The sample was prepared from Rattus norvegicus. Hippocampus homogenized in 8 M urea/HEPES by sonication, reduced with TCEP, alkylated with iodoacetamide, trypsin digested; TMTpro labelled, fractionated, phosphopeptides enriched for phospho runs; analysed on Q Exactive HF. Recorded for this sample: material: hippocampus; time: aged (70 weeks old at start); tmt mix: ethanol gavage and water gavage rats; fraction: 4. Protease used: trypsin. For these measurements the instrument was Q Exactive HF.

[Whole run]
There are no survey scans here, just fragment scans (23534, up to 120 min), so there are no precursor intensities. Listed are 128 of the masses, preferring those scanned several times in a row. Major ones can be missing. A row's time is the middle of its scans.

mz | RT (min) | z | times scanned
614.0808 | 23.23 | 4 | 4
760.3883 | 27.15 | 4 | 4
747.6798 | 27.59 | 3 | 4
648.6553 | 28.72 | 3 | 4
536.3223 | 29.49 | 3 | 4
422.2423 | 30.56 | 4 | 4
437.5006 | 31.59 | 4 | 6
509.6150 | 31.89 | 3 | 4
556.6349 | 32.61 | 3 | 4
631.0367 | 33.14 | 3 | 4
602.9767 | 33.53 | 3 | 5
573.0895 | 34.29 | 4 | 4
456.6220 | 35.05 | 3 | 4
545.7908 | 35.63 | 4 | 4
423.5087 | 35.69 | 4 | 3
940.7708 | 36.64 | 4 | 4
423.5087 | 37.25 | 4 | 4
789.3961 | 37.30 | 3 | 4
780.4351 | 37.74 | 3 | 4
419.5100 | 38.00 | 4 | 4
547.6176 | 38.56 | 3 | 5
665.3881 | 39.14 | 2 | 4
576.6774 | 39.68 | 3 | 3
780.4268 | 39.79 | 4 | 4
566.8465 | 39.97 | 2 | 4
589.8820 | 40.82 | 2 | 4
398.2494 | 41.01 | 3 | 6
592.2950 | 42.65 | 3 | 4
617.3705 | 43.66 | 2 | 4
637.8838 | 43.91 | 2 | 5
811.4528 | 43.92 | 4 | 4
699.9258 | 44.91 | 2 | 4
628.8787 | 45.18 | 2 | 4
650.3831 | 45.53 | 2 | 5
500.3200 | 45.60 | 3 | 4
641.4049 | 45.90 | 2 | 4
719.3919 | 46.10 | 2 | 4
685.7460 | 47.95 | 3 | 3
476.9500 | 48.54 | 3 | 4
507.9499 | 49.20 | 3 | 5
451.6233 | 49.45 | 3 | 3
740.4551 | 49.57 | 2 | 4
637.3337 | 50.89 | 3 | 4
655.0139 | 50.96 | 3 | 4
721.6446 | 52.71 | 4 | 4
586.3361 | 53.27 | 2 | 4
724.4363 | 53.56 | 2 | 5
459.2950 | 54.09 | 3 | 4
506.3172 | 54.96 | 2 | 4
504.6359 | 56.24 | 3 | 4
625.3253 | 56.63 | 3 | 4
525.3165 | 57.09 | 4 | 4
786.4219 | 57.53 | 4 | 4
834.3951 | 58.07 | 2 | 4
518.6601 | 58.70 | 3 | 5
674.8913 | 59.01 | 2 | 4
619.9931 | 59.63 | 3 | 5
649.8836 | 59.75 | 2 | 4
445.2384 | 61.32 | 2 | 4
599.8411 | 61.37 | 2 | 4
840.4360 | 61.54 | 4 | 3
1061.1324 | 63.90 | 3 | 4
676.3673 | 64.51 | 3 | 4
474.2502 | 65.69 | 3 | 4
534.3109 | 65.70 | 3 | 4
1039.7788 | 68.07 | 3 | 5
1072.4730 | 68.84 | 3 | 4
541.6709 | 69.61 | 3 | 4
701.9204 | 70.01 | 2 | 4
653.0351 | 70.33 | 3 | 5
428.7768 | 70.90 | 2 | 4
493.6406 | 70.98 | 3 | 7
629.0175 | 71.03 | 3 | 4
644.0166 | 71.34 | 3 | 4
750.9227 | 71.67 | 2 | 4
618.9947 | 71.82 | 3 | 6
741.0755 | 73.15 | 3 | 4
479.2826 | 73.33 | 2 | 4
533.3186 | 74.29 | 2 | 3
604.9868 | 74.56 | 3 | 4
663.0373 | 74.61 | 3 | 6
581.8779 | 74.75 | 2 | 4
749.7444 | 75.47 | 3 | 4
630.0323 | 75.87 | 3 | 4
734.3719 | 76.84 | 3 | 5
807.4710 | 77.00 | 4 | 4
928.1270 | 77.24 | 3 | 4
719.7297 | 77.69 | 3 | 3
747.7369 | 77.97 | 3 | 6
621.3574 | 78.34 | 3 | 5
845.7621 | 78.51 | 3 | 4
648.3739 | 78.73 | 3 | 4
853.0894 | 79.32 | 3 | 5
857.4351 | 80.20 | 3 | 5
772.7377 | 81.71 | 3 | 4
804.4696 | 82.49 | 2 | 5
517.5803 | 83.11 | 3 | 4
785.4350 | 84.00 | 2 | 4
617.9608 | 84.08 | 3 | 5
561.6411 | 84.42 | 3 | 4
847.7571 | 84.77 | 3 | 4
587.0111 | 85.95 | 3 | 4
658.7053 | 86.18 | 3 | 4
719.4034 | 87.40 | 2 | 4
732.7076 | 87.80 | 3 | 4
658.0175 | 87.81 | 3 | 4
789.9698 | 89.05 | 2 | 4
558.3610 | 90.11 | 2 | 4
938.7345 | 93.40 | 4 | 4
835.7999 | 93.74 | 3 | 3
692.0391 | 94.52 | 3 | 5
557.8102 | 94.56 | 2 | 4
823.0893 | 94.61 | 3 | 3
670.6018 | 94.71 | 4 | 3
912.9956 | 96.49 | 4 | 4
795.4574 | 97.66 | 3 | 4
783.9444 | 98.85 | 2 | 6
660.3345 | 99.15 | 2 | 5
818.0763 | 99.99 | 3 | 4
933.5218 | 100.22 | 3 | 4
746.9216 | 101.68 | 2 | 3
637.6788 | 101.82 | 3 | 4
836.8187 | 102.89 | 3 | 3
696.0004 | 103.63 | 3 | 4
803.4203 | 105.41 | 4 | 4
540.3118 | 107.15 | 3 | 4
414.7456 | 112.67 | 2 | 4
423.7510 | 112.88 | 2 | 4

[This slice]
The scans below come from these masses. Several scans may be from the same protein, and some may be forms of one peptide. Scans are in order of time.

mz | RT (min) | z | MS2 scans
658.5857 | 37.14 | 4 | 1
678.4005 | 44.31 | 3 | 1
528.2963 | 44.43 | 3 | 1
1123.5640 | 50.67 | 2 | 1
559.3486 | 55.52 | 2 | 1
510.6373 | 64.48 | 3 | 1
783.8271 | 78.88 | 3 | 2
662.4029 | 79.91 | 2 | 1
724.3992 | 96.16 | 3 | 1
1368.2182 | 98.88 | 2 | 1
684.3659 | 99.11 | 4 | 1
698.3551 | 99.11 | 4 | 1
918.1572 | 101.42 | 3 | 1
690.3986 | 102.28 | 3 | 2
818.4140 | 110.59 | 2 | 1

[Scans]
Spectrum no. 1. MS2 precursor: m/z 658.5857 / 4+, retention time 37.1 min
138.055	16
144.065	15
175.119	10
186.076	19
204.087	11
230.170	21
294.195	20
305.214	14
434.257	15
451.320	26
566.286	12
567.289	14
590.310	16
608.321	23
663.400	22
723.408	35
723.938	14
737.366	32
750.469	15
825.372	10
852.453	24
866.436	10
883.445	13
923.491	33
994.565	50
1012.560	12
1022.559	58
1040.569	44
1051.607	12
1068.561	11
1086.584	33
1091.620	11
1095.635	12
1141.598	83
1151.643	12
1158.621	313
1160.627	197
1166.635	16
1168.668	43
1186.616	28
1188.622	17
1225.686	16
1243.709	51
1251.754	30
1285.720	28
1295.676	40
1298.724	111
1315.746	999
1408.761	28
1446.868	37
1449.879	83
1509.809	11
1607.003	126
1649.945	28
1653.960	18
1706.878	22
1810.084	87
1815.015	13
Best hit: (+304.21)-ESSESTNT(-18.01)TIEDEDTK(+304.21)VR
Conf.: 20%
Close rivals: (+304.21)-ESSEST(-18.01)NTTIEDEDTK(+304.21)VR (10%); (+304.21)-ESSES(-18.01)TNTTIEDEDTK(+304.21)VR (10%)
Too few site-determining ions to place the modification firmly.
From: Calcium/calmodulin-dependent protein kinase type II subunit alpha (Camk2a, P11275), if the peptide is right
Interpreted peaks (top candidate):
| m/z | ion |
|---|---|
| 175.119 | y1 |
| 305.214 | cleaved tag |
| 434.257 | b1 |
| 590.310 | b3-H2O |
| 608.321 | b3 |
| 737.366 | b4 |
| 1051.607 | y6 |
| 1166.635 | y7 |
| 1295.676 | y8 |
| 1408.761 | y9 |
| 1509.809 | y10 |
| 1706.878 | y12 |

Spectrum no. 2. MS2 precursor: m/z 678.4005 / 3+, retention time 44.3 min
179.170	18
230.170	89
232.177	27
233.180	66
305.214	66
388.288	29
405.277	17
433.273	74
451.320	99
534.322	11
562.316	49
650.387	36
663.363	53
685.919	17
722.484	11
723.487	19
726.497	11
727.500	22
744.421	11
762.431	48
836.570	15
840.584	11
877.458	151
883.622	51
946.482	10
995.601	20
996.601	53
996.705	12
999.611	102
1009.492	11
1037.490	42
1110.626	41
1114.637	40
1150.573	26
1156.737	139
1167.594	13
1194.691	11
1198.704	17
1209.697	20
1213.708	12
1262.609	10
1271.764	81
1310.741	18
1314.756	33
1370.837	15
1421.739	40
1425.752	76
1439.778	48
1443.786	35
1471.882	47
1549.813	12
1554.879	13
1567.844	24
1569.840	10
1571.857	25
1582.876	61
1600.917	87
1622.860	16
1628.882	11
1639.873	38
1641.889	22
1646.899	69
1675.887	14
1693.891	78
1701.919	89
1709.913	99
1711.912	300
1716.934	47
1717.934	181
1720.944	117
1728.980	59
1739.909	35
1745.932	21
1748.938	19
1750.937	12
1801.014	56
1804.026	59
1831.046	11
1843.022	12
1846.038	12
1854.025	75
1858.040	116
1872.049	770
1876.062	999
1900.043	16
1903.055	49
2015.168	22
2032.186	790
Best hit: (+304.21)-QETVDC(+57.02)LK(+304.21)K(+304.21)
Conf.: 99%
From: Calcium/calmodulin-dependent protein kinase type II subunit alpha (Camk2a, P11275) (or a close relative)
Interpreted peaks:
| m/z | ion |
|---|---|
| 305.214 | cleaved tag |
| 405.277 | a1 |
| 433.273 | b1 |
| 451.320 | y1 |
| 534.322 | a2 |
| 562.316 | b2 |
| 663.363 | b3 |
| 685.919 | y6^2 |
| 744.421 | b4-H2O |
| 762.431 | b4 |
| 877.458 | b5 |
| 883.622 | y2 |
| 996.705 | y3 |
| 1009.492 | a6 |
| 1037.490 | b6 |
| 1150.573 | b7 |
| 1156.737 | y4 |
| 1271.764 | y5 |
| 1370.837 | y6 |
| 1471.882 | y7 |
| 1554.879 | a8 |
| 1582.876 | b8 |
| 1600.917 | y8 |

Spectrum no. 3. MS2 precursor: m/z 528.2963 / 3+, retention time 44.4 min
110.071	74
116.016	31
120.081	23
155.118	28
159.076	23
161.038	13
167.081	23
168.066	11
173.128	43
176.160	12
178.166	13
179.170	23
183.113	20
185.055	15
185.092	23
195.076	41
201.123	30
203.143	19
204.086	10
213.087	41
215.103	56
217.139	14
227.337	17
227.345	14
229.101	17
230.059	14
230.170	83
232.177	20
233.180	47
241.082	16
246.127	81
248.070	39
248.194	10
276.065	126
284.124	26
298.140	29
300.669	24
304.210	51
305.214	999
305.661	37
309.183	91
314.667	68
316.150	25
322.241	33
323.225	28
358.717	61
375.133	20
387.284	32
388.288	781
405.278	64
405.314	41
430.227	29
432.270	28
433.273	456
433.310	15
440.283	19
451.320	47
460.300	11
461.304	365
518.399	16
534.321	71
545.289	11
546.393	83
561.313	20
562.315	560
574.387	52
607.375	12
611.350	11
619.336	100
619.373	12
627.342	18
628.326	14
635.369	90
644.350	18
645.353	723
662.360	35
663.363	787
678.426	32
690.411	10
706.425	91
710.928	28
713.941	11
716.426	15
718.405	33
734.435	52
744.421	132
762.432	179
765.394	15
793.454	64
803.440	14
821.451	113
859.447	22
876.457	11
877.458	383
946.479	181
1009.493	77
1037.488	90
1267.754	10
Best hit: unassigned

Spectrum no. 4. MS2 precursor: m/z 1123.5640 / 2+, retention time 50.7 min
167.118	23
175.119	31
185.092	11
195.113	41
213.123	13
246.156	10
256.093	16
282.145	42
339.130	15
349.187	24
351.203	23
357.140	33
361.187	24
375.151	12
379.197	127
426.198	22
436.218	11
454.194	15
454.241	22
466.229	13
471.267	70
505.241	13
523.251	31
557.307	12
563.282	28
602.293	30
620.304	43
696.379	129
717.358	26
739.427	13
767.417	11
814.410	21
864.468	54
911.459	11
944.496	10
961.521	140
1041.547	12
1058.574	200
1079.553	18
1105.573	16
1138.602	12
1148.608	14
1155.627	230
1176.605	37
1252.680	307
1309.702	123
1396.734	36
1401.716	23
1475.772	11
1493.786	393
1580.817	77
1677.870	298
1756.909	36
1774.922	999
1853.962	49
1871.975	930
Best hit: (+42.01)-SSGTPPPSPSGPPPPPAPQPQAR
Conf.: 99%
From: Wolframin ER transmembrane glycoprotein (Wfs1, E9PT53)
Interpreted peaks:
| m/z | ion |
|---|---|
| 167.118 | internal PP-CO |
| 175.119 | y1 |
| 185.092 | internal PS |
| 195.113 | internal PP |
| 246.156 | y2 |
| 256.093 | b3-H2O |
| 282.145 | internal PPS |
| 349.187 | internal GPPP |
| 357.140 | b4-H2O |
| 375.151 | b4 |
| 379.197 | internal PPPS |
| 426.198 | internal PSPSG |
| 436.218 | internal PSGPP |
| 454.194 | b5-H2O |
| 454.241 | y4-NH3 |
| 466.229 | internal PPSPS |
| 471.267 | y4 |
| 523.251 | internal PPSPSG |
| 557.307 | internal PPPPPA |
| 563.282 | internal PPPSPS |
| 696.379 | y6 |
| 767.417 | y7 |
| 864.468 | y8 |
| 944.496 | y9-NH3 |
| 961.521 | y9 |
| 1041.547 | y10-NH3 |
| 1058.574 | y10 |
| 1138.602 | y11-NH3 |
| 1155.627 | y11 |
| 1252.680 | y12 |
| 1309.702 | y13 |
| 1396.734 | y14 |
| 1475.772 | y15-H2O |
| 1493.786 | y15 |
| 1580.817 | y16 |
| 1677.870 | y17 |
| 1756.909 | y18-H2O |
| 1774.922 | y18 |
| 1853.962 | y19-H2O |
| 1871.975 | y19 |

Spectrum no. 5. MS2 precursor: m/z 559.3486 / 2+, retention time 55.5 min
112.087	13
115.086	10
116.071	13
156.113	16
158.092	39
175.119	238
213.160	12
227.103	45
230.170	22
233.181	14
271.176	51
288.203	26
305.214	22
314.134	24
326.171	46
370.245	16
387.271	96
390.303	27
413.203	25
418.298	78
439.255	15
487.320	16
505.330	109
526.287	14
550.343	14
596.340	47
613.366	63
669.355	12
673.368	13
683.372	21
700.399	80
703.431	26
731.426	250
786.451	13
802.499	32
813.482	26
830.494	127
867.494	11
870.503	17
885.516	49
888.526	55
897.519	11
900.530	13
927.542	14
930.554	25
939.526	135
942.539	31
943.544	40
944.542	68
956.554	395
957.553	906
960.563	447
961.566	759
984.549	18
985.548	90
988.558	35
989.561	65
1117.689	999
Best hit: (+304.21)-LSPEVLR
Conf.: 99%
From: Calcium/calmodulin-dependent protein kinase type II subunit alpha (Camk2a, P11275) (or a close relative)
Interpreted peaks:
| m/z | ion |
|---|---|
| 112.087 | R-NH3 immonium |
| 158.092 | y1-NH3 |
| 175.119 | y1 |
| 271.176 | y2-NH3 |
| 288.203 | y2 |
| 305.214 | cleaved tag |
| 314.134 | internal SPE |
| 326.171 | internal PEV |
| 370.245 | y3-NH3 |
| 387.271 | y3 |
| 390.303 | a1 |
| 413.203 | internal SPEV |
| 418.298 | b1 |
| 439.255 | internal PEVL |
| 487.320 | b2-H2O |
| 505.330 | b2 |
| 550.343 | parent-H2O^2 |
| 596.340 | y5-NH3 |
| 613.366 | y5 |
| 683.372 | y6-NH3 |
| 700.399 | y6 |
| 703.431 | a4 |
| 731.426 | b4 |
| 802.499 | a5 |
| 830.494 | b5 |
| 1117.689 | parent |

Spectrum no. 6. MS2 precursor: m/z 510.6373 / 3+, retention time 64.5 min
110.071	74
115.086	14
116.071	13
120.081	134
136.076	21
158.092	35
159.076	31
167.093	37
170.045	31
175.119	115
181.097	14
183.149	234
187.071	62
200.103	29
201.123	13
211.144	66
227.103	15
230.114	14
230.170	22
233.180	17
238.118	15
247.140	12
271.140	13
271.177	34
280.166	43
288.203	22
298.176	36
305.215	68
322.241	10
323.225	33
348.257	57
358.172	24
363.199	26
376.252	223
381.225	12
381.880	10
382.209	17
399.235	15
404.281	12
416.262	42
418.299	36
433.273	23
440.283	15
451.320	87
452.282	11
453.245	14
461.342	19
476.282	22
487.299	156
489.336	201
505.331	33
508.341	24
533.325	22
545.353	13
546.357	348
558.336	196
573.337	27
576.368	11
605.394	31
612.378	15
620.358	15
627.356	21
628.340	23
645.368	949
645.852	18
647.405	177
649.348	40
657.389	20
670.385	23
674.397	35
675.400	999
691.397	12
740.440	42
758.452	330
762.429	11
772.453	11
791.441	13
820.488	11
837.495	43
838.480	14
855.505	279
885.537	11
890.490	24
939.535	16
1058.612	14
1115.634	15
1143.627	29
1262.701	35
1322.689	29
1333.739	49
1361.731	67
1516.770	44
Best hit: (+304.21)-ALGEPLSAAQLR
Conf.: 99%
From: Cholinephosphotransferase 1 (Chpt1, Q66H21)
Interpreted peaks:
| m/z | ion |
|---|---|
| 158.092 | y1-NH3 |
| 159.076 | internal SA |
| 175.119 | y1 |
| 183.149 | internal PL-CO |
| 187.071 | internal GE |
| 200.103 | internal AQ |
| 201.123 | internal LS |
| 211.144 | internal PL |
| 227.103 | internal EP |
| 230.114 | internal SAA |
| 271.140 | internal AAQ |
| 271.177 | y2-NH3 |
| 280.166 | internal PLS-H2O |
| 288.203 | y2 |
| 298.176 | internal PLS |
| 305.215 | cleaved tag |
| 348.257 | a1 |
| 358.172 | internal SAAQ |
| 376.252 | b1 |
| 399.235 | y3-NH3 |
| 416.262 | y3 |
| 461.342 | a2 |
| 487.299 | y4 |
| 489.336 | b2 |
| 546.357 | b3 |
| 558.336 | y5 |
| 627.356 | y6-H2O |
| 628.340 | y6-NH3 |
| 645.368 | y6 |
| 647.405 | a4 |
| 657.389 | b4-H2O |
| 675.400 | b4 |
| 740.440 | y7-H2O |
| 758.452 | y7 |
| 772.453 | b5 |
| 837.495 | y8-H2O |
| 838.480 | y8-NH3 |
| 855.505 | y8 |
| 885.537 | b6 |

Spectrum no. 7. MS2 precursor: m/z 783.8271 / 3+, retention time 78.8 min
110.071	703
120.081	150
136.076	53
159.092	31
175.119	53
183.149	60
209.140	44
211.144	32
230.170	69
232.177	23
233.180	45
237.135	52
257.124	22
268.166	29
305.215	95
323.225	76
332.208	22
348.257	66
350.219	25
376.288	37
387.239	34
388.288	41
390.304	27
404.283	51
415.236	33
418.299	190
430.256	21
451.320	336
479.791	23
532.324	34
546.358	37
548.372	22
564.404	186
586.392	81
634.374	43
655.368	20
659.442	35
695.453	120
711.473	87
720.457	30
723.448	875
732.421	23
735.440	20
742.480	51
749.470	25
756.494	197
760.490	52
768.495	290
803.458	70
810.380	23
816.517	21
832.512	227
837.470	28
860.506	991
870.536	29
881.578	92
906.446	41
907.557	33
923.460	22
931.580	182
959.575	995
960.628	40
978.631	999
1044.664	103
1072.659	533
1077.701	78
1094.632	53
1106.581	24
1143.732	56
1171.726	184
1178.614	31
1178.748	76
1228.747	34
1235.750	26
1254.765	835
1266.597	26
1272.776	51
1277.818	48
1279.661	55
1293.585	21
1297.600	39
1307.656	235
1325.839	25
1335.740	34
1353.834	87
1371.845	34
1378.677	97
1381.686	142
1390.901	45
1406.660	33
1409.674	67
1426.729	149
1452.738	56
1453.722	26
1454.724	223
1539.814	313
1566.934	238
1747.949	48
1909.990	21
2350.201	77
Best hit: (+304.21)-LPAHHVIVTVPLGFLK(+304.21)
Conf.: 99%
From: Polyamine oxidase (Paox, A0A8I6AEP5)
Interpreted peaks:
| m/z | ion |
|---|---|
| 110.071 | H immonium |
| 120.081 | F immonium |
| 183.149 | internal PL-CO |
| 209.140 | internal HV-CO |
| 211.144 | internal PL |
| 237.135 | internal HV |
| 268.166 | internal PLG |
| 305.215 | cleaved tag |
| 350.219 | internal HVI |
| 390.304 | a1 |
| 415.236 | internal PLGF |
| 418.299 | b1 |
| 451.320 | y1 |
| 564.404 | y2 |
| 586.392 | b3 |
| 655.368 | internal PAHHVI |
| 695.453 | a4 |
| 711.473 | y3 |
| 723.448 | b4 |
| 768.495 | y4 |
| 832.512 | a5 |
| 860.506 | b5 |
| 881.578 | y5 |
| 931.580 | a6 |
| 959.575 | b6 |
| 978.631 | y6 |
| 1044.664 | a7 |
| 1072.659 | b7 |
| 1077.701 | y7 |
| 1143.732 | a8 |
| 1171.726 | b8 |
| 1178.748 | y8 |
| 1254.765 | b9-H2O |
| 1272.776 | b9 |
| 1277.818 | y9 |
| 1353.834 | b10-H2O |
| 1371.845 | b10 |
| 1390.901 | y10 |

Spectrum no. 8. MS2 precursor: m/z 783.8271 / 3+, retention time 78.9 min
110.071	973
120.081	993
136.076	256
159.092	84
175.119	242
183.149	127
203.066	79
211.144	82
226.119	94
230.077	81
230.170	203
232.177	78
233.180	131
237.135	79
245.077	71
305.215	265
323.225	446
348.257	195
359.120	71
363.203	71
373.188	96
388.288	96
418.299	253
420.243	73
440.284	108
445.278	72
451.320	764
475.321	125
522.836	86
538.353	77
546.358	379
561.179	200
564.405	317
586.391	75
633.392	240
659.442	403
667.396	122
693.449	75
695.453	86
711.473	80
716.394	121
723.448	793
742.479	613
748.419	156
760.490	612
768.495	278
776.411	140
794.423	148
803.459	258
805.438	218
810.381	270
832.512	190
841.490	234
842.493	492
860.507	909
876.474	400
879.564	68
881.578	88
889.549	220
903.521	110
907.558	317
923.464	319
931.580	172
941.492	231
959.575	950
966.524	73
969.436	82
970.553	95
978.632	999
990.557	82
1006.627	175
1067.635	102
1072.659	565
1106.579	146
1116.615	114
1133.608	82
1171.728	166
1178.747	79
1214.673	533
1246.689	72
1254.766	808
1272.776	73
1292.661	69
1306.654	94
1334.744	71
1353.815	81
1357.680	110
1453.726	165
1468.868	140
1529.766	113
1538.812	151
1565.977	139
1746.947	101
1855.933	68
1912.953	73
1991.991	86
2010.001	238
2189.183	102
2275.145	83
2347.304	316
The same precursor as scan 7 and at about the same time. Shared peaks include that scan's b9, y1, y2, y3, y4, y5, y6 and y8.
Best hit: (+304.21)-LPAHHVIVTVPLGFLK(+304.21)
Conf.: 99%
From: Polyamine oxidase (Paox, A0A8I6AEP5)
Interpreted peaks:
| m/z | ion |
|---|---|
| 110.071 | H immonium |
| 120.081 | F immonium |
| 183.149 | internal PL-CO |
| 211.144 | internal PL |
| 237.135 | internal HV |
| 305.215 | cleaved tag |
| 418.299 | b1 |
| 451.320 | y1 |
| 564.405 | y2 |
| 586.391 | b3 |
| 695.453 | a4 |
| 711.473 | y3 |
| 723.448 | b4 |
| 768.495 | y4 |
| 832.512 | a5 |
| 842.493 | b5-H2O |
| 860.507 | b5 |
| 881.578 | y5 |
| 931.580 | a6 |
| 959.575 | b6 |
| 978.632 | y6 |
| 1072.659 | b7 |
| 1171.728 | b8 |
| 1178.747 | y8 |
| 1254.766 | b9-H2O |
| 1272.776 | b9 |

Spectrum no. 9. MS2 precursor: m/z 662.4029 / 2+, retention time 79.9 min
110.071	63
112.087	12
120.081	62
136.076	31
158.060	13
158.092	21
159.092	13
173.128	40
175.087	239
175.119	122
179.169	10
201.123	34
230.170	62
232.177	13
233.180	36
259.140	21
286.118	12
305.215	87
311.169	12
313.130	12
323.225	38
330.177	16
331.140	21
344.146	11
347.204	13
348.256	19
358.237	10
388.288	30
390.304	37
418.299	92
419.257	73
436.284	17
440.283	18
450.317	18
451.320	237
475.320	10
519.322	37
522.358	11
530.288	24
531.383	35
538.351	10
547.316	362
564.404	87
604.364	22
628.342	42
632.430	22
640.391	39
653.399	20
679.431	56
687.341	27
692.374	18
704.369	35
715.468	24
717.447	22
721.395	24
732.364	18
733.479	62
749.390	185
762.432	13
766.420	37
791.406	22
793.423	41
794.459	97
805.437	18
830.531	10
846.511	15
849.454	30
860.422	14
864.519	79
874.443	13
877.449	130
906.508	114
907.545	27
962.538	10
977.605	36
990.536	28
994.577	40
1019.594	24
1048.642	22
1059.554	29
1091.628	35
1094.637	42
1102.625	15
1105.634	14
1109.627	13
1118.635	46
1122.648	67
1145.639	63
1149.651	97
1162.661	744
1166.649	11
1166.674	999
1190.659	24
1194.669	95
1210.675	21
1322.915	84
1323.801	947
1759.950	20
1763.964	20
Best hit: (+304.21)-ILTTMLATR
Conf.: 90%
From: Calcium/calmodulin-dependent protein kinase type II subunit alpha (Camk2a, P11275) (or a close relative)
Interpreted peaks:
| m/z | ion |
|---|---|
| 112.087 | R-NH3 immonium |
| 158.092 | y1-NH3 |
| 175.119 | y1 |
| 259.140 | y2-NH3 |
| 305.215 | cleaved tag |
| 330.177 | y3-NH3 |
| 347.204 | y3 |
| 390.304 | a1 |
| 418.299 | b1 |
| 531.383 | b2 |
| 632.430 | b3 |
| 653.399 | parent-H2O^2 |
| 692.374 | y6 |
| 715.468 | b4-H2O |
| 733.479 | b4 |
| 793.423 | y7 |
| 846.511 | b5-H2O |
| 864.519 | b5 |
| 906.508 | y8 |
| 977.605 | b6 |
| 1048.642 | b7 |
| 1323.801 | parent |

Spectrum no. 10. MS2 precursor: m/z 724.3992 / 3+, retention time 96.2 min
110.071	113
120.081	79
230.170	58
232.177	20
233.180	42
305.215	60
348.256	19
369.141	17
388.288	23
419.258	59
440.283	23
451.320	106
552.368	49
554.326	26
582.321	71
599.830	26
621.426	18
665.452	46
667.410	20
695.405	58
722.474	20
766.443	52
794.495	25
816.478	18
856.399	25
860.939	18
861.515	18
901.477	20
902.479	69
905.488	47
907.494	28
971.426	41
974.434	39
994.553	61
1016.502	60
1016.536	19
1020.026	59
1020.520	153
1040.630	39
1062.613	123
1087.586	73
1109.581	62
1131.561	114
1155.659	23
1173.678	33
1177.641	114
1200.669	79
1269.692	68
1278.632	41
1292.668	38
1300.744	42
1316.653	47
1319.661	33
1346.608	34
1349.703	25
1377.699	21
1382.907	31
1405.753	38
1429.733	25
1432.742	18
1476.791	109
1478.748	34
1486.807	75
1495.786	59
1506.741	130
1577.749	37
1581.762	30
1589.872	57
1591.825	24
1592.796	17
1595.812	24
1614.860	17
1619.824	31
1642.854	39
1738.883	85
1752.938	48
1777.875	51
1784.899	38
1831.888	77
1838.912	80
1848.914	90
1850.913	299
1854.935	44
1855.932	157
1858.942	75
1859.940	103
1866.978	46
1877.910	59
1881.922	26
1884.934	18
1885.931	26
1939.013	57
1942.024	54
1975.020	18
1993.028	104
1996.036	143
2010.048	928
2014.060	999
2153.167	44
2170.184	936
Best hit: (+304.21)-NYIALDDFVELTK(+304.21), carrying a sodium ion in place of a proton (+21.982 Da) at an undetermined site
Conf.: 90%
From: Wolframin ER transmembrane glycoprotein (Wfs1, E9PT53)
Interpreted peaks:
| m/z | ion |
|---|---|
| 120.081 | F immonium |
| 305.215 | cleaved tag |
| 419.258 | b1 |
| 451.320 | y1 |
| 552.368 | y2 |
| 554.326 | a2 |
| 582.321 | b2 |
| 665.452 | y3 |
| 667.410 | a3 |
| 695.405 | b3 |
| 766.443 | b4 |
| 794.495 | y4 |
| 861.515 | b5-H2O |
| 994.553 | b6 |
| 1040.630 | y6 |
| 1131.561 | b7 |
| 1177.641 | y7 |
| 1278.632 | b8 |
| 1292.668 | y8 |
| 1349.703 | a9 |
| 1377.699 | b9 |
| 1405.753 | y9 |
| 1476.791 | y10 |
| 1478.748 | a10 |
| 1506.741 | b10 |
| 1589.872 | y11 |
| 1591.825 | a11 |
| 1619.824 | b11 |
| 1752.938 | y12 |

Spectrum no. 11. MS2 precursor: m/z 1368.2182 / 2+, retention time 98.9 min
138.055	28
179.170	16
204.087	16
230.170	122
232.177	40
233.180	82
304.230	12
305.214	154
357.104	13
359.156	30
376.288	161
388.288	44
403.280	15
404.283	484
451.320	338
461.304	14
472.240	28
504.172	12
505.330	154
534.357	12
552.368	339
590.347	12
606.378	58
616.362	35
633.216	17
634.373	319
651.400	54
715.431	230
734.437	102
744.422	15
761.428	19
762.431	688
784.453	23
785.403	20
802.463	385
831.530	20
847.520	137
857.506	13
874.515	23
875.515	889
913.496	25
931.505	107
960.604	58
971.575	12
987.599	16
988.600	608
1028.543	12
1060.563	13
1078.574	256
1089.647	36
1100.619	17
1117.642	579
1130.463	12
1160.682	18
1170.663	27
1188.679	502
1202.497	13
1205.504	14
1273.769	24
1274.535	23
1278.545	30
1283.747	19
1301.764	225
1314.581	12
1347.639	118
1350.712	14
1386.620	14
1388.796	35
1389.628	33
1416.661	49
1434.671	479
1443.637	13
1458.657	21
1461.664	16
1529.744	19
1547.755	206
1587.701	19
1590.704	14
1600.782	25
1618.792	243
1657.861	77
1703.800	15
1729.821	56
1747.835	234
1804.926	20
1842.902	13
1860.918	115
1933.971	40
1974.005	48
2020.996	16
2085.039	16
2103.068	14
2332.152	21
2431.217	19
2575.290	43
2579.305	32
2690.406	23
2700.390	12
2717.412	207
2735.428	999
Best hit: (+304.21)-VTEQLIEAISN(-17.03)GDFESYTK(+304.21)
Conf.: 70%
From: Calcium/calmodulin-dependent protein kinase type II subunit alpha (Camk2a, P11275), if the peptide is right
Interpreted peaks:
| m/z | ion |
|---|---|
| 305.214 | cleaved tag |
| 357.104 | internal SN(-17.03)GD |
| 359.156 | internal TEQ |
| 376.288 | a1 |
| 404.283 | b1 |
| 451.320 | y1 |
| 472.240 | internal TEQL |
| 505.330 | b2 |
| 534.357 | y2-H2O |
| 552.368 | y2 |
| 606.378 | a3 |
| 616.362 | b3-H2O |
| 634.373 | b3 |
| 715.431 | y3 |
| 734.437 | a4 |
| 744.422 | b4-H2O |
| 762.431 | b4 |
| 784.453 | y4-H2O |
| 802.463 | y4 |
| 847.520 | a5 |
| 857.506 | b5-H2O |
| 875.515 | b5 |
| 913.496 | y5-H2O |
| 931.505 | y5 |
| 960.604 | a6 |
| 971.575 | b6-NH3 |
| 988.600 | b6 |
| 1060.563 | y6-H2O |
| 1078.574 | y6 |
| 1089.647 | a7 |
| 1100.619 | b7-NH3 |
| 1117.642 | b7 |
| 1160.682 | a8 |
| 1170.663 | b8-H2O |
| 1188.679 | b8 |
| 1273.769 | a9 |
| 1283.747 | b9-H2O |
| 1301.764 | b9 |
| 1347.639 | y9 |
| 1388.796 | b10 |
| 1416.661 | y10-H2O |
| 1434.671 | y10 |
| 1529.744 | y11-H2O |
| 1547.755 | y11 |
| 1600.782 | y12-H2O |
| 1618.792 | y12 |
| 1657.861 | b13 |
| 1729.821 | y13-H2O |
| 1747.835 | y13 |
| 1804.926 | b14 |
| 1842.902 | y14-H2O |
| 1860.918 | y14 |
| 1933.971 | b15 |
| 1974.005 | y15 |
| 2020.996 | b16 |
| 2085.039 | y16-NH3 |
| 2332.152 | y18 |
| 2735.428 | parent |

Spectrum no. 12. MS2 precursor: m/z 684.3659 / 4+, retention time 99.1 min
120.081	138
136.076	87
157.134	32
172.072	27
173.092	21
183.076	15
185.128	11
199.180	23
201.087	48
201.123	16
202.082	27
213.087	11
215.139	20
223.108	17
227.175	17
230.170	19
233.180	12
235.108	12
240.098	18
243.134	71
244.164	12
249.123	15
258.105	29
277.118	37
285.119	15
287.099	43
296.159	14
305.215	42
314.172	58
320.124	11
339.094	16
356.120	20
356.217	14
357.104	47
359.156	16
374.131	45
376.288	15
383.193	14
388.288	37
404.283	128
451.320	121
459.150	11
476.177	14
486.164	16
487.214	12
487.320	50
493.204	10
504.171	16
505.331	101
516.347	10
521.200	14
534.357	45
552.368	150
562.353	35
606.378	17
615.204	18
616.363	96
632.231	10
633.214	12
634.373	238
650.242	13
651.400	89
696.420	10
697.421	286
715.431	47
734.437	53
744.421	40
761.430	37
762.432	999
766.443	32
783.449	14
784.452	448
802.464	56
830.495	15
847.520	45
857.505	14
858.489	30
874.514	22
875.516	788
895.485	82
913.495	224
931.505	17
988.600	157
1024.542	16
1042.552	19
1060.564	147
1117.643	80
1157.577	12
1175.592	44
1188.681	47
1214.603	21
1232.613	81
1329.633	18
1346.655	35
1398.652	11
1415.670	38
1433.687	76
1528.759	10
Best hit: no peptide assigned

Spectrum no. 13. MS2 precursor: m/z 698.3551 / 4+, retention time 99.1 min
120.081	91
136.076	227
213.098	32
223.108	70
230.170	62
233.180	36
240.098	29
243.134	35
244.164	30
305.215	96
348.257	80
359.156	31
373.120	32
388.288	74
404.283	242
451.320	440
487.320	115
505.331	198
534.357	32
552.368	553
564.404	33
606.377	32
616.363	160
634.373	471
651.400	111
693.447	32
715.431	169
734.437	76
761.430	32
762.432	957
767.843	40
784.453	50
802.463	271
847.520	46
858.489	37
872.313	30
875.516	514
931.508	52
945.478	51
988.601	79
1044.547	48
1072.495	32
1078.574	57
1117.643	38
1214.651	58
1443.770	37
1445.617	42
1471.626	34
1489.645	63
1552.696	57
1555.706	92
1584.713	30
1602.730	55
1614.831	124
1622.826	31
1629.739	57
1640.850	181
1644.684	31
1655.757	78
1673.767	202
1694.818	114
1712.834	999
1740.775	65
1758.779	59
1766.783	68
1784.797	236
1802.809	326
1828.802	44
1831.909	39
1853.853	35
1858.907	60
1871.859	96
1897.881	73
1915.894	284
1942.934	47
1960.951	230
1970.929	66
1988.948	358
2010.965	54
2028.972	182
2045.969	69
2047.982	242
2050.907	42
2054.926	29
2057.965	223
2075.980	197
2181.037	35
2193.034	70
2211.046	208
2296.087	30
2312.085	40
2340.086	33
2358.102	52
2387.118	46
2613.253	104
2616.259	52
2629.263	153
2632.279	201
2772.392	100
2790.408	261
Best hit: (+304.21)-VTEQLIEAISNGDFESYTK(+304.21), carrying a calcium ion in place of two protons (+37.947 Da) at an undetermined site
Conf.: 90%
From: Calcium/calmodulin-dependent protein kinase type II subunit alpha (Camk2a, P11275)
Interpreted peaks:
| m/z | ion |
|---|---|
| 120.081 | F immonium |
| 136.076 | Y immonium |
| 243.134 | internal IE |
| 305.215 | cleaved tag |
| 359.156 | internal TEQ |
| 404.283 | b1 |
| 451.320 | y1 |
| 487.320 | b2-H2O |
| 505.331 | b2 |
| 534.357 | y2-H2O |
| 552.368 | y2 |
| 606.377 | a3 |
| 616.363 | b3-H2O |
| 634.373 | b3 |
| 715.431 | y3 |
| 734.437 | a4 |
| 762.432 | b4 |
| 784.453 | y4-H2O |
| 802.463 | y4 |
| 847.520 | a5 |
| 858.489 | b5-NH3 |
| 875.516 | b5 |
| 931.508 | y5 |
| 988.601 | b6 |
| 1078.574 | y6 |
| 1117.643 | b7 |
| 1471.626 | y10-H2O |
| 1489.645 | y10 |
| 1584.713 | y11-H2O |
| 1602.730 | y11 |
| 1655.757 | y12-H2O |
| 1673.767 | y12 |
| 1694.818 | b13-H2O |
| 1712.834 | b13 |
| 1784.797 | y13-H2O |
| 1802.809 | y13 |
| 1897.881 | y14-H2O |
| 1915.894 | y14 |
| 1960.951 | a15 |
| 1970.929 | b15-H2O |
| 1988.948 | b15 |
| 2010.965 | y15-H2O |
| 2028.972 | y15 |
| 2047.982 | a16 |
| 2057.965 | b16-H2O |
| 2075.980 | b16 |
| 2312.085 | a18 |
| 2340.086 | b18 |
| 2387.118 | y18 |
| 2790.408 | parent |

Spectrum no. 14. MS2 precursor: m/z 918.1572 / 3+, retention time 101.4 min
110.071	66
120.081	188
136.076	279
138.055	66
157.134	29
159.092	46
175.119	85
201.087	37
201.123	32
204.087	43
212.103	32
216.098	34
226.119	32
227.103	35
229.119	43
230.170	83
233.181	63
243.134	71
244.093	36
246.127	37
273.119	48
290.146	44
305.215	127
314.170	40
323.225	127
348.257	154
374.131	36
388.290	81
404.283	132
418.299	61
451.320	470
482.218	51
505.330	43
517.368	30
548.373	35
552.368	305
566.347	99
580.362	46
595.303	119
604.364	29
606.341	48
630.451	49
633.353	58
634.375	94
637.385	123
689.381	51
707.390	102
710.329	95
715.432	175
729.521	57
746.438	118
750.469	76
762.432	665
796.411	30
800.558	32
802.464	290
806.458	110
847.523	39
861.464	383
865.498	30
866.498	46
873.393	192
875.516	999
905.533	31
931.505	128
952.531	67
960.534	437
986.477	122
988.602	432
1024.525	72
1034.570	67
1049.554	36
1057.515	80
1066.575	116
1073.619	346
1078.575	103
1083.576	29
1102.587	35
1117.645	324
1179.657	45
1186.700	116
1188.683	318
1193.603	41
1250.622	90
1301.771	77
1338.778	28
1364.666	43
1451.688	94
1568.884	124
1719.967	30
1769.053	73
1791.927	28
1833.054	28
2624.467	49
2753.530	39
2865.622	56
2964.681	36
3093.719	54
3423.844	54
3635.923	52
Against scan 13, this peptide measures about 37.94 Da lighter. Shared peaks include that scan's b6, b7, y1, y2, y3, y4, y5 and y6. Shifted by that mass: scan 13's y10 to 1451.688.
Best hit: (+304.21)-VTEQLIEAISNGDFESYTK(+304.21)
Conf.: 99%
From: Calcium/calmodulin-dependent protein kinase type II subunit alpha (Camk2a, P11275)
Interpreted peaks:
| m/z | ion |
|---|---|
| 120.081 | F immonium |
| 136.076 | Y immonium |
| 201.087 | internal EA |
| 201.123 | internal IS |
| 243.134 | internal IE |
| 305.215 | cleaved tag |
| 314.170 | internal IEA |
| 374.131 | internal SNGD |
| 404.283 | b1 |
| 451.320 | y1 |
| 505.330 | b2 |
| 552.368 | y2 |
| 634.375 | b3 |
| 715.432 | y3 |
| 762.432 | b4 |
| 802.464 | y4 |
| 847.523 | a5 |
| 875.516 | b5 |
| 931.505 | y5 |
| 988.602 | b6 |
| 1078.575 | y6 |
| 1117.645 | b7 |
| 1188.683 | b8 |
| 1193.603 | y7 |
| 1250.622 | y8 |
| 1301.771 | b9 |
| 1364.666 | y9 |
| 1451.688 | y10 |
Likely co-fragmented peptide: (+304.21)-QEAIDVLLLGNTLNSDLADK(+304.21)/3 at m/z 917.52, with y2 566.347, b3 633.353, y3 637.385, b4 746.438, y4 750.469, b5 861.464, y5 865.498, y6 952.531, b6 960.534, y7 1066.575, b7 1073.619, y8 1179.657, b8 1186.700

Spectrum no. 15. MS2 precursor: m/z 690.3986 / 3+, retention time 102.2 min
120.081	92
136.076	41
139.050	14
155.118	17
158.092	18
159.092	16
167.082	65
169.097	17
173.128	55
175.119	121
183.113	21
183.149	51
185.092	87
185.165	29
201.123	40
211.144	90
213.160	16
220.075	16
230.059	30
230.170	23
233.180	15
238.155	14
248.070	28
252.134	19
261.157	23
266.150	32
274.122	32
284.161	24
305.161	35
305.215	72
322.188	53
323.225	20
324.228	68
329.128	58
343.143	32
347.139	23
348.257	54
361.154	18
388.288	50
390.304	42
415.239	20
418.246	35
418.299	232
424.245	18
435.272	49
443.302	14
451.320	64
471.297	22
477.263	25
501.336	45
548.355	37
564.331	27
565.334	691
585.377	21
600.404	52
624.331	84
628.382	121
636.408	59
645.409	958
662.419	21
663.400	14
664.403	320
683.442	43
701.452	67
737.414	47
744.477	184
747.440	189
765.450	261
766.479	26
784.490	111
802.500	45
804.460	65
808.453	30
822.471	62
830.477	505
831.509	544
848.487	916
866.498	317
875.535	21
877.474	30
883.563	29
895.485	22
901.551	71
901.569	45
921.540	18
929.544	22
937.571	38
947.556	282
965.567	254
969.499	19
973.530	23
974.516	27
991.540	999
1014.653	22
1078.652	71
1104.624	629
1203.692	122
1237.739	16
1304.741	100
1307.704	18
Best hit: (+304.21)-IM(+15.99)VTTVIC(+57.02)SVPLLFR
Conf.: 99%
From: Wolframin ER transmembrane glycoprotein (Wfs1, E9PT53)
Interpreted peaks:
| m/z | ion |
|---|---|
| 120.081 | F immonium |
| 158.092 | y1-NH3 |
| 173.128 | internal VT-CO |
| 175.119 | y1 |
| 183.113 | internal VT-H2O |
| 183.149 | internal PL-CO |
| 185.165 | internal VI-CO |
| 201.123 | internal VT |
| 211.144 | internal PL |
| 213.160 | internal VI |
| 220.075 | internal C(+57.02)S-CO |
| 230.059 | internal C(+57.02)S-H2O |
| 248.070 | internal C(+57.02)S |
| 266.150 | internal SVP-H2O |
| 274.122 | internal IC(+57.02) |
| 284.161 | internal SVP |
| 305.161 | y2-NH3 |
| 305.215 | cleaved tag |
| 322.188 | y2 |
| 324.228 | internal PLL |
| 329.128 | internal C(+57.02)SV-H2O |
| 343.143 | internal IC(+57.02)S-H2O |
| 347.139 | internal C(+57.02)SV |
| 361.154 | internal IC(+57.02)S |
| 390.304 | a1 |
| 418.246 | y3-NH3 |
| 418.299 | b1 |
| 435.272 | y3 |
| 471.297 | internal PLLF |
| 501.336 | b2-CH4SO |
| 548.355 | y4 |
| 565.334 | b2 |
| 600.404 | b3-CH4SO |
| 628.382 | y5-NH3 |
| 636.408 | a3 |
| 645.409 | y5 |
| 664.403 | b3 |
| 701.452 | b4-CH4SO |
| 744.477 | y6 |
| 747.440 | b4-H2O |
| 765.450 | b4 |
| 802.500 | b5-CH4SO |
| 831.509 | y7 |
| 848.487 | b5-H2O |
| 866.498 | b5 |
| 901.569 | b6-CH4SO |
| 937.571 | a6 |
| 947.556 | b6-H2O |
| 965.567 | b6 |
| 973.530 | y8-H2O |
| 974.516 | y8-NH3 |
| 991.540 | y8 |
| 1014.653 | b7-CH4SO |
| 1078.652 | b7 |
| 1104.624 | y9 |
| 1203.692 | y10 |
| 1304.741 | y11 |
| 1307.704 | b9-H2O |

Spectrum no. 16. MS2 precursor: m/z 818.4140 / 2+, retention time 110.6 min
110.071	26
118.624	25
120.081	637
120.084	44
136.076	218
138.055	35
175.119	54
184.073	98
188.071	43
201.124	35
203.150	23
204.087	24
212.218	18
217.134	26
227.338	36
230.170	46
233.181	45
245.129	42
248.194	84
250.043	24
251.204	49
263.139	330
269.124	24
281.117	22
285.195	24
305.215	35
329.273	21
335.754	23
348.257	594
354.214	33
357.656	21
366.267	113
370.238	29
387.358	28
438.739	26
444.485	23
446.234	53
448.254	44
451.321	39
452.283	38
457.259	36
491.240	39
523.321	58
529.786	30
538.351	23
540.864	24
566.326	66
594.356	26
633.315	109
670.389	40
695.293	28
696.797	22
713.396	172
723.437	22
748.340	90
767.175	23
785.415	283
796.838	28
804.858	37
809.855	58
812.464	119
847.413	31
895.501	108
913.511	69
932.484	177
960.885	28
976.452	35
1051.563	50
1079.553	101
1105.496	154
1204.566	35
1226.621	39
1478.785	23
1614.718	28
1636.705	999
Best hit: (+304.21)-FAFDFFFFPF
Conf.: 99%
From: Wolframin ER transmembrane glycoprotein (Wfs1, E9PT53)
Interpreted peaks:
| m/z | ion |
|---|---|
| 120.081 | F immonium |
| 245.129 | y2-H2O |
| 263.139 | y2 |
| 305.215 | cleaved tag |
| 452.283 | b1 |
| 523.321 | b2 |
| 670.389 | b3 |
| 785.415 | b4 |
| 932.484 | b5 |
| 1051.563 | a6 |
| 1079.553 | b6 |
| 1226.621 | b7 |

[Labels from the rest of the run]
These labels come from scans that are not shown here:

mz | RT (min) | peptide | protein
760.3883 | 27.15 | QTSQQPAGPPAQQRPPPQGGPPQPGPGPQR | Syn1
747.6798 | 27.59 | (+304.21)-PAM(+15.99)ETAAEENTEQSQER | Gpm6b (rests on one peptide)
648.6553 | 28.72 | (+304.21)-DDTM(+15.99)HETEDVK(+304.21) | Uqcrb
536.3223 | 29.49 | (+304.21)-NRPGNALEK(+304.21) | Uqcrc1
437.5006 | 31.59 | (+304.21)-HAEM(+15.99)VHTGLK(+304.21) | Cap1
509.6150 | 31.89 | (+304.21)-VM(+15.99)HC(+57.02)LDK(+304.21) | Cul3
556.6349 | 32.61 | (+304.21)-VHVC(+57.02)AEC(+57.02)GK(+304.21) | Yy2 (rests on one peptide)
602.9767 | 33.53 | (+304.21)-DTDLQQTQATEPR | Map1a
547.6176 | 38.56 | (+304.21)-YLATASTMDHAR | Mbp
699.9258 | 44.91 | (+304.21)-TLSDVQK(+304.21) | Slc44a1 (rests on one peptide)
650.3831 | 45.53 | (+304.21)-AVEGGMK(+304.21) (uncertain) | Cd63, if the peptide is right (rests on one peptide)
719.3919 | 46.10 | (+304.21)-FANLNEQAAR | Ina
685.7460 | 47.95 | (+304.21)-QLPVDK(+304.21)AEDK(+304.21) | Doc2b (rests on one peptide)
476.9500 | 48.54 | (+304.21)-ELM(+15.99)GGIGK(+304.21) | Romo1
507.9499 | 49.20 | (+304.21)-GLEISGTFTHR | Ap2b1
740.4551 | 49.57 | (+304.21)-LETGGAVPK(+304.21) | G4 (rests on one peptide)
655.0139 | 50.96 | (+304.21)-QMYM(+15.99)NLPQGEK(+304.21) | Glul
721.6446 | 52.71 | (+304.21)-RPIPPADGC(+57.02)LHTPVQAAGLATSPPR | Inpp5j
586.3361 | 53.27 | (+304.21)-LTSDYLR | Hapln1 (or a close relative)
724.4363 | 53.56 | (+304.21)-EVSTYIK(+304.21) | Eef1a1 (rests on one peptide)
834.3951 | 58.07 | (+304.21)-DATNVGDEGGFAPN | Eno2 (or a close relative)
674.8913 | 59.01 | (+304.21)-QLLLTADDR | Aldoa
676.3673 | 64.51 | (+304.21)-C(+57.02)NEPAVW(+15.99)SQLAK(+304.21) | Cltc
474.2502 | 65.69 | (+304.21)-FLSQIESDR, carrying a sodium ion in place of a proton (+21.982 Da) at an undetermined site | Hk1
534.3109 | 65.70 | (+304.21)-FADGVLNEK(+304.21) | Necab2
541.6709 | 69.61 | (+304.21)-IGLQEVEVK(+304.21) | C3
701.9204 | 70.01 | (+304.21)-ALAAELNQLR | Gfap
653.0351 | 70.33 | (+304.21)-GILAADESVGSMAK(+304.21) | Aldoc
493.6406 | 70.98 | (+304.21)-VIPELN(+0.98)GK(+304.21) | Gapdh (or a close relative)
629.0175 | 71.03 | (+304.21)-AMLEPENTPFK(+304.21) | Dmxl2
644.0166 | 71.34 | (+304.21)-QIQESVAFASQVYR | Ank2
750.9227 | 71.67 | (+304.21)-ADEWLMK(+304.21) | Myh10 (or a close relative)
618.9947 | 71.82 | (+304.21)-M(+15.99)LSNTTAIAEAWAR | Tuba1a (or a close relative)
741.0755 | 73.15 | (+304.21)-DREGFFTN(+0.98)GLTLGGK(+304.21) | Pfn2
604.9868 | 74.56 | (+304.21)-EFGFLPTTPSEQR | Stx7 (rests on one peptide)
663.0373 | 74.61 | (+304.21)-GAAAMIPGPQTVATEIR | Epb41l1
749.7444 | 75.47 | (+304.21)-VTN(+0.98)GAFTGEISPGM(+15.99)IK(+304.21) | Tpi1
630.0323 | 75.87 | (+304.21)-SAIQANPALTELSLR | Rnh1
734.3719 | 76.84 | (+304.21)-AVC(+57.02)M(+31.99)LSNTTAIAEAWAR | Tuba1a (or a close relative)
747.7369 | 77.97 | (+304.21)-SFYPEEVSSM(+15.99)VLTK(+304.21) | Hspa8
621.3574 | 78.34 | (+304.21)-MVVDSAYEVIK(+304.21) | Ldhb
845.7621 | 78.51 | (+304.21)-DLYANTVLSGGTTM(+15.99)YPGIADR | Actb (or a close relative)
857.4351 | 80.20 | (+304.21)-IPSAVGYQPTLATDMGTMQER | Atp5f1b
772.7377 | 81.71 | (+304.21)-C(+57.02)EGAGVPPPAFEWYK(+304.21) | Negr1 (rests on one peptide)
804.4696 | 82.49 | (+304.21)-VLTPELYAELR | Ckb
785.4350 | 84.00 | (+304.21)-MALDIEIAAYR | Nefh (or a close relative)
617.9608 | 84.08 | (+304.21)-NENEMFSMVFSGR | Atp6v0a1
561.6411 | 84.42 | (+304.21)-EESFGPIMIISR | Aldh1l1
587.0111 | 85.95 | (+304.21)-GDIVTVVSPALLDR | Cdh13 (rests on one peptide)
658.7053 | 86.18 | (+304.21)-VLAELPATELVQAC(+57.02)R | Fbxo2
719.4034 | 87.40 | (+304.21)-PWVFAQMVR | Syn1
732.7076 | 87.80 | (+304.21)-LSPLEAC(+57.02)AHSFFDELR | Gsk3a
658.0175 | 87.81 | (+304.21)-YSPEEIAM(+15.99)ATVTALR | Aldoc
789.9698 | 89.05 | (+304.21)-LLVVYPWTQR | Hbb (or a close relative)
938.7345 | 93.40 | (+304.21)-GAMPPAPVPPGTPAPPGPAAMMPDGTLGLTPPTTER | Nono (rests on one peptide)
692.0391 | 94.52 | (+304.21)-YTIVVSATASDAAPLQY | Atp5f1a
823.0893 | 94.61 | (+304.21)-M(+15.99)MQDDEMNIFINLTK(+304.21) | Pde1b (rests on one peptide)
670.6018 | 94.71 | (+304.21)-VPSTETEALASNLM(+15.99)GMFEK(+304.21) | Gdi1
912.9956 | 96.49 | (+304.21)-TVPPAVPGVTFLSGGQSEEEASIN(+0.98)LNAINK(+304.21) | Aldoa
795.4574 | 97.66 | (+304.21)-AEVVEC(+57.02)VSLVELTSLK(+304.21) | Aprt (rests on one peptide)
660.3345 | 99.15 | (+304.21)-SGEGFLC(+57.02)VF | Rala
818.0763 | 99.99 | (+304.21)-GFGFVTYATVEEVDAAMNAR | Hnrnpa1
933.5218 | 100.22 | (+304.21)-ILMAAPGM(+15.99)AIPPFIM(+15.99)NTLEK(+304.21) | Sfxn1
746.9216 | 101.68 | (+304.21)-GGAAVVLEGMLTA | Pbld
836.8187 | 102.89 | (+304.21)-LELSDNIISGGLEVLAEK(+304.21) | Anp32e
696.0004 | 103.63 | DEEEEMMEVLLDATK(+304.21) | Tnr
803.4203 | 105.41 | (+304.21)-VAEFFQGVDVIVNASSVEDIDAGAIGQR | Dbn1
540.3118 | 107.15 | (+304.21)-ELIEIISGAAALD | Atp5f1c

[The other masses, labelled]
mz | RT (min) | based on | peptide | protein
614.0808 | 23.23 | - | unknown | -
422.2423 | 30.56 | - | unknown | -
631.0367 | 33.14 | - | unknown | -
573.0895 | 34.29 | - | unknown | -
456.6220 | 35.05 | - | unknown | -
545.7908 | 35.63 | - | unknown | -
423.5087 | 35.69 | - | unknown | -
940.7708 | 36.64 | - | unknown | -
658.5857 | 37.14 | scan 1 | (+304.21)-ESSESTNT(-18.01)TIEDEDTK(+304.21)VR (only a guess) | Camk2a, if the peptide is right
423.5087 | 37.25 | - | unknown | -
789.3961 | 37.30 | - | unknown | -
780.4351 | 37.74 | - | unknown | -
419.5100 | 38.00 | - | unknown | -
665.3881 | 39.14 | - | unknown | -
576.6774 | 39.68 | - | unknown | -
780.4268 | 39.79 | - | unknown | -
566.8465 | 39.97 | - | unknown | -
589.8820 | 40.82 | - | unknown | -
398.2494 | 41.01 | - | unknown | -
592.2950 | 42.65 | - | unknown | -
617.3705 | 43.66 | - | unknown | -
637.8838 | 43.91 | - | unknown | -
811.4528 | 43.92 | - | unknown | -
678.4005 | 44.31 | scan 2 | (+304.21)-QETVDC(+57.02)LK(+304.21)K(+304.21) | Camk2a (or a close relative)
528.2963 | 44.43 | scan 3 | unknown | -
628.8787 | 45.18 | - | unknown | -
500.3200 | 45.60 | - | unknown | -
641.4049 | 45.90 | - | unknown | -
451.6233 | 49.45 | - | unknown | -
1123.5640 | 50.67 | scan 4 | (+42.01)-SSGTPPPSPSGPPPPPAPQPQAR | Wfs1
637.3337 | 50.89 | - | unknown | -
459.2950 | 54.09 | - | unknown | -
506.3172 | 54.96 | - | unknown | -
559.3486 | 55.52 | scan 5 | (+304.21)-LSPEVLR | Camk2a (or a close relative)
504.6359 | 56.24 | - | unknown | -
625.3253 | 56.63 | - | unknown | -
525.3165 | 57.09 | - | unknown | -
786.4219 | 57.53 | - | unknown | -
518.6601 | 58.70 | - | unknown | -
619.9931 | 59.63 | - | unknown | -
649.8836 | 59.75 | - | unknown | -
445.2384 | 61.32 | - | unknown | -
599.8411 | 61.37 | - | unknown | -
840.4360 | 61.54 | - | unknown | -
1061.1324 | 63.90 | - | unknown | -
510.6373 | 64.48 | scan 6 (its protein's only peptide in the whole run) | (+304.21)-ALGEPLSAAQLR | Chpt1 (rests on one peptide)
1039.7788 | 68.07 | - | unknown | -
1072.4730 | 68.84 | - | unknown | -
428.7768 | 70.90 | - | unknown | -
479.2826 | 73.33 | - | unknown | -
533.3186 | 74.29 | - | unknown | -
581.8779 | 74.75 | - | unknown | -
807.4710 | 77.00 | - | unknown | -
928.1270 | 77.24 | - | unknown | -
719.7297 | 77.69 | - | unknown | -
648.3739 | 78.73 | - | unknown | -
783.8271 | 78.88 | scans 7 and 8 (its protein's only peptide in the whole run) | (+304.21)-LPAHHVIVTVPLGFLK(+304.21) | Paox (rests on one peptide)
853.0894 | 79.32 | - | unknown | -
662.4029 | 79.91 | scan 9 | (+304.21)-ILTTMLATR | Camk2a (or a close relative)
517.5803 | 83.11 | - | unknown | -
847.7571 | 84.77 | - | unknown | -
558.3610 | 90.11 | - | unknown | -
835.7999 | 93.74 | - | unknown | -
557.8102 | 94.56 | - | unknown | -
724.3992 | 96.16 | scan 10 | (+304.21)-NYIALDDFVELTK(+304.21) + a sodium ion in place of a proton (+21.982 Da) (site open) | Wfs1
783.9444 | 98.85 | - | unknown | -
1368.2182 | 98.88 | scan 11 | (+304.21)-VTEQLIEAISN(-17.03)GDFESYTK(+304.21) (uncertain) | Camk2a, if the peptide is right
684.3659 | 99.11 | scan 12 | unknown | -
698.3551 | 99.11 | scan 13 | (+304.21)-VTEQLIEAISNGDFESYTK(+304.21) with a calcium ion in place of two protons (+37.947 Da) (unlocalised) | Camk2a
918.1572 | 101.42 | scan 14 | (+304.21)-VTEQLIEAISNGDFESYTK(+304.21) | Camk2a
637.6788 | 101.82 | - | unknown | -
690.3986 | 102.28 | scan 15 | (+304.21)-IM(+15.99)VTTVIC(+57.02)SVPLLFR | Wfs1
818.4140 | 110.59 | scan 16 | (+304.21)-FAFDFFFFPF | Wfs1
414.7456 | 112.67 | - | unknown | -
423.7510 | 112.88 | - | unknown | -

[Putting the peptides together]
- Scans 2, 5, 9, 13 and 14: 4 peptides of Calcium/calmodulin-dependent protein kinase type II subunit alpha (Camk2a, P11275). These scans cover residues 180-186, 284-292, 303-311 and 353-371 of its 478 residues. 3 of the peptides could also come from a close relative. Scans 1 and 11 may belong here too.
- Scans 4, 10, 15 and 16: 4 peptides of Wolframin ER transmembrane glycoprotein (Wfs1, E9PT53). These scans cover residues 55-77, 294-306, 652-666 and 930-939 of its 943 residues.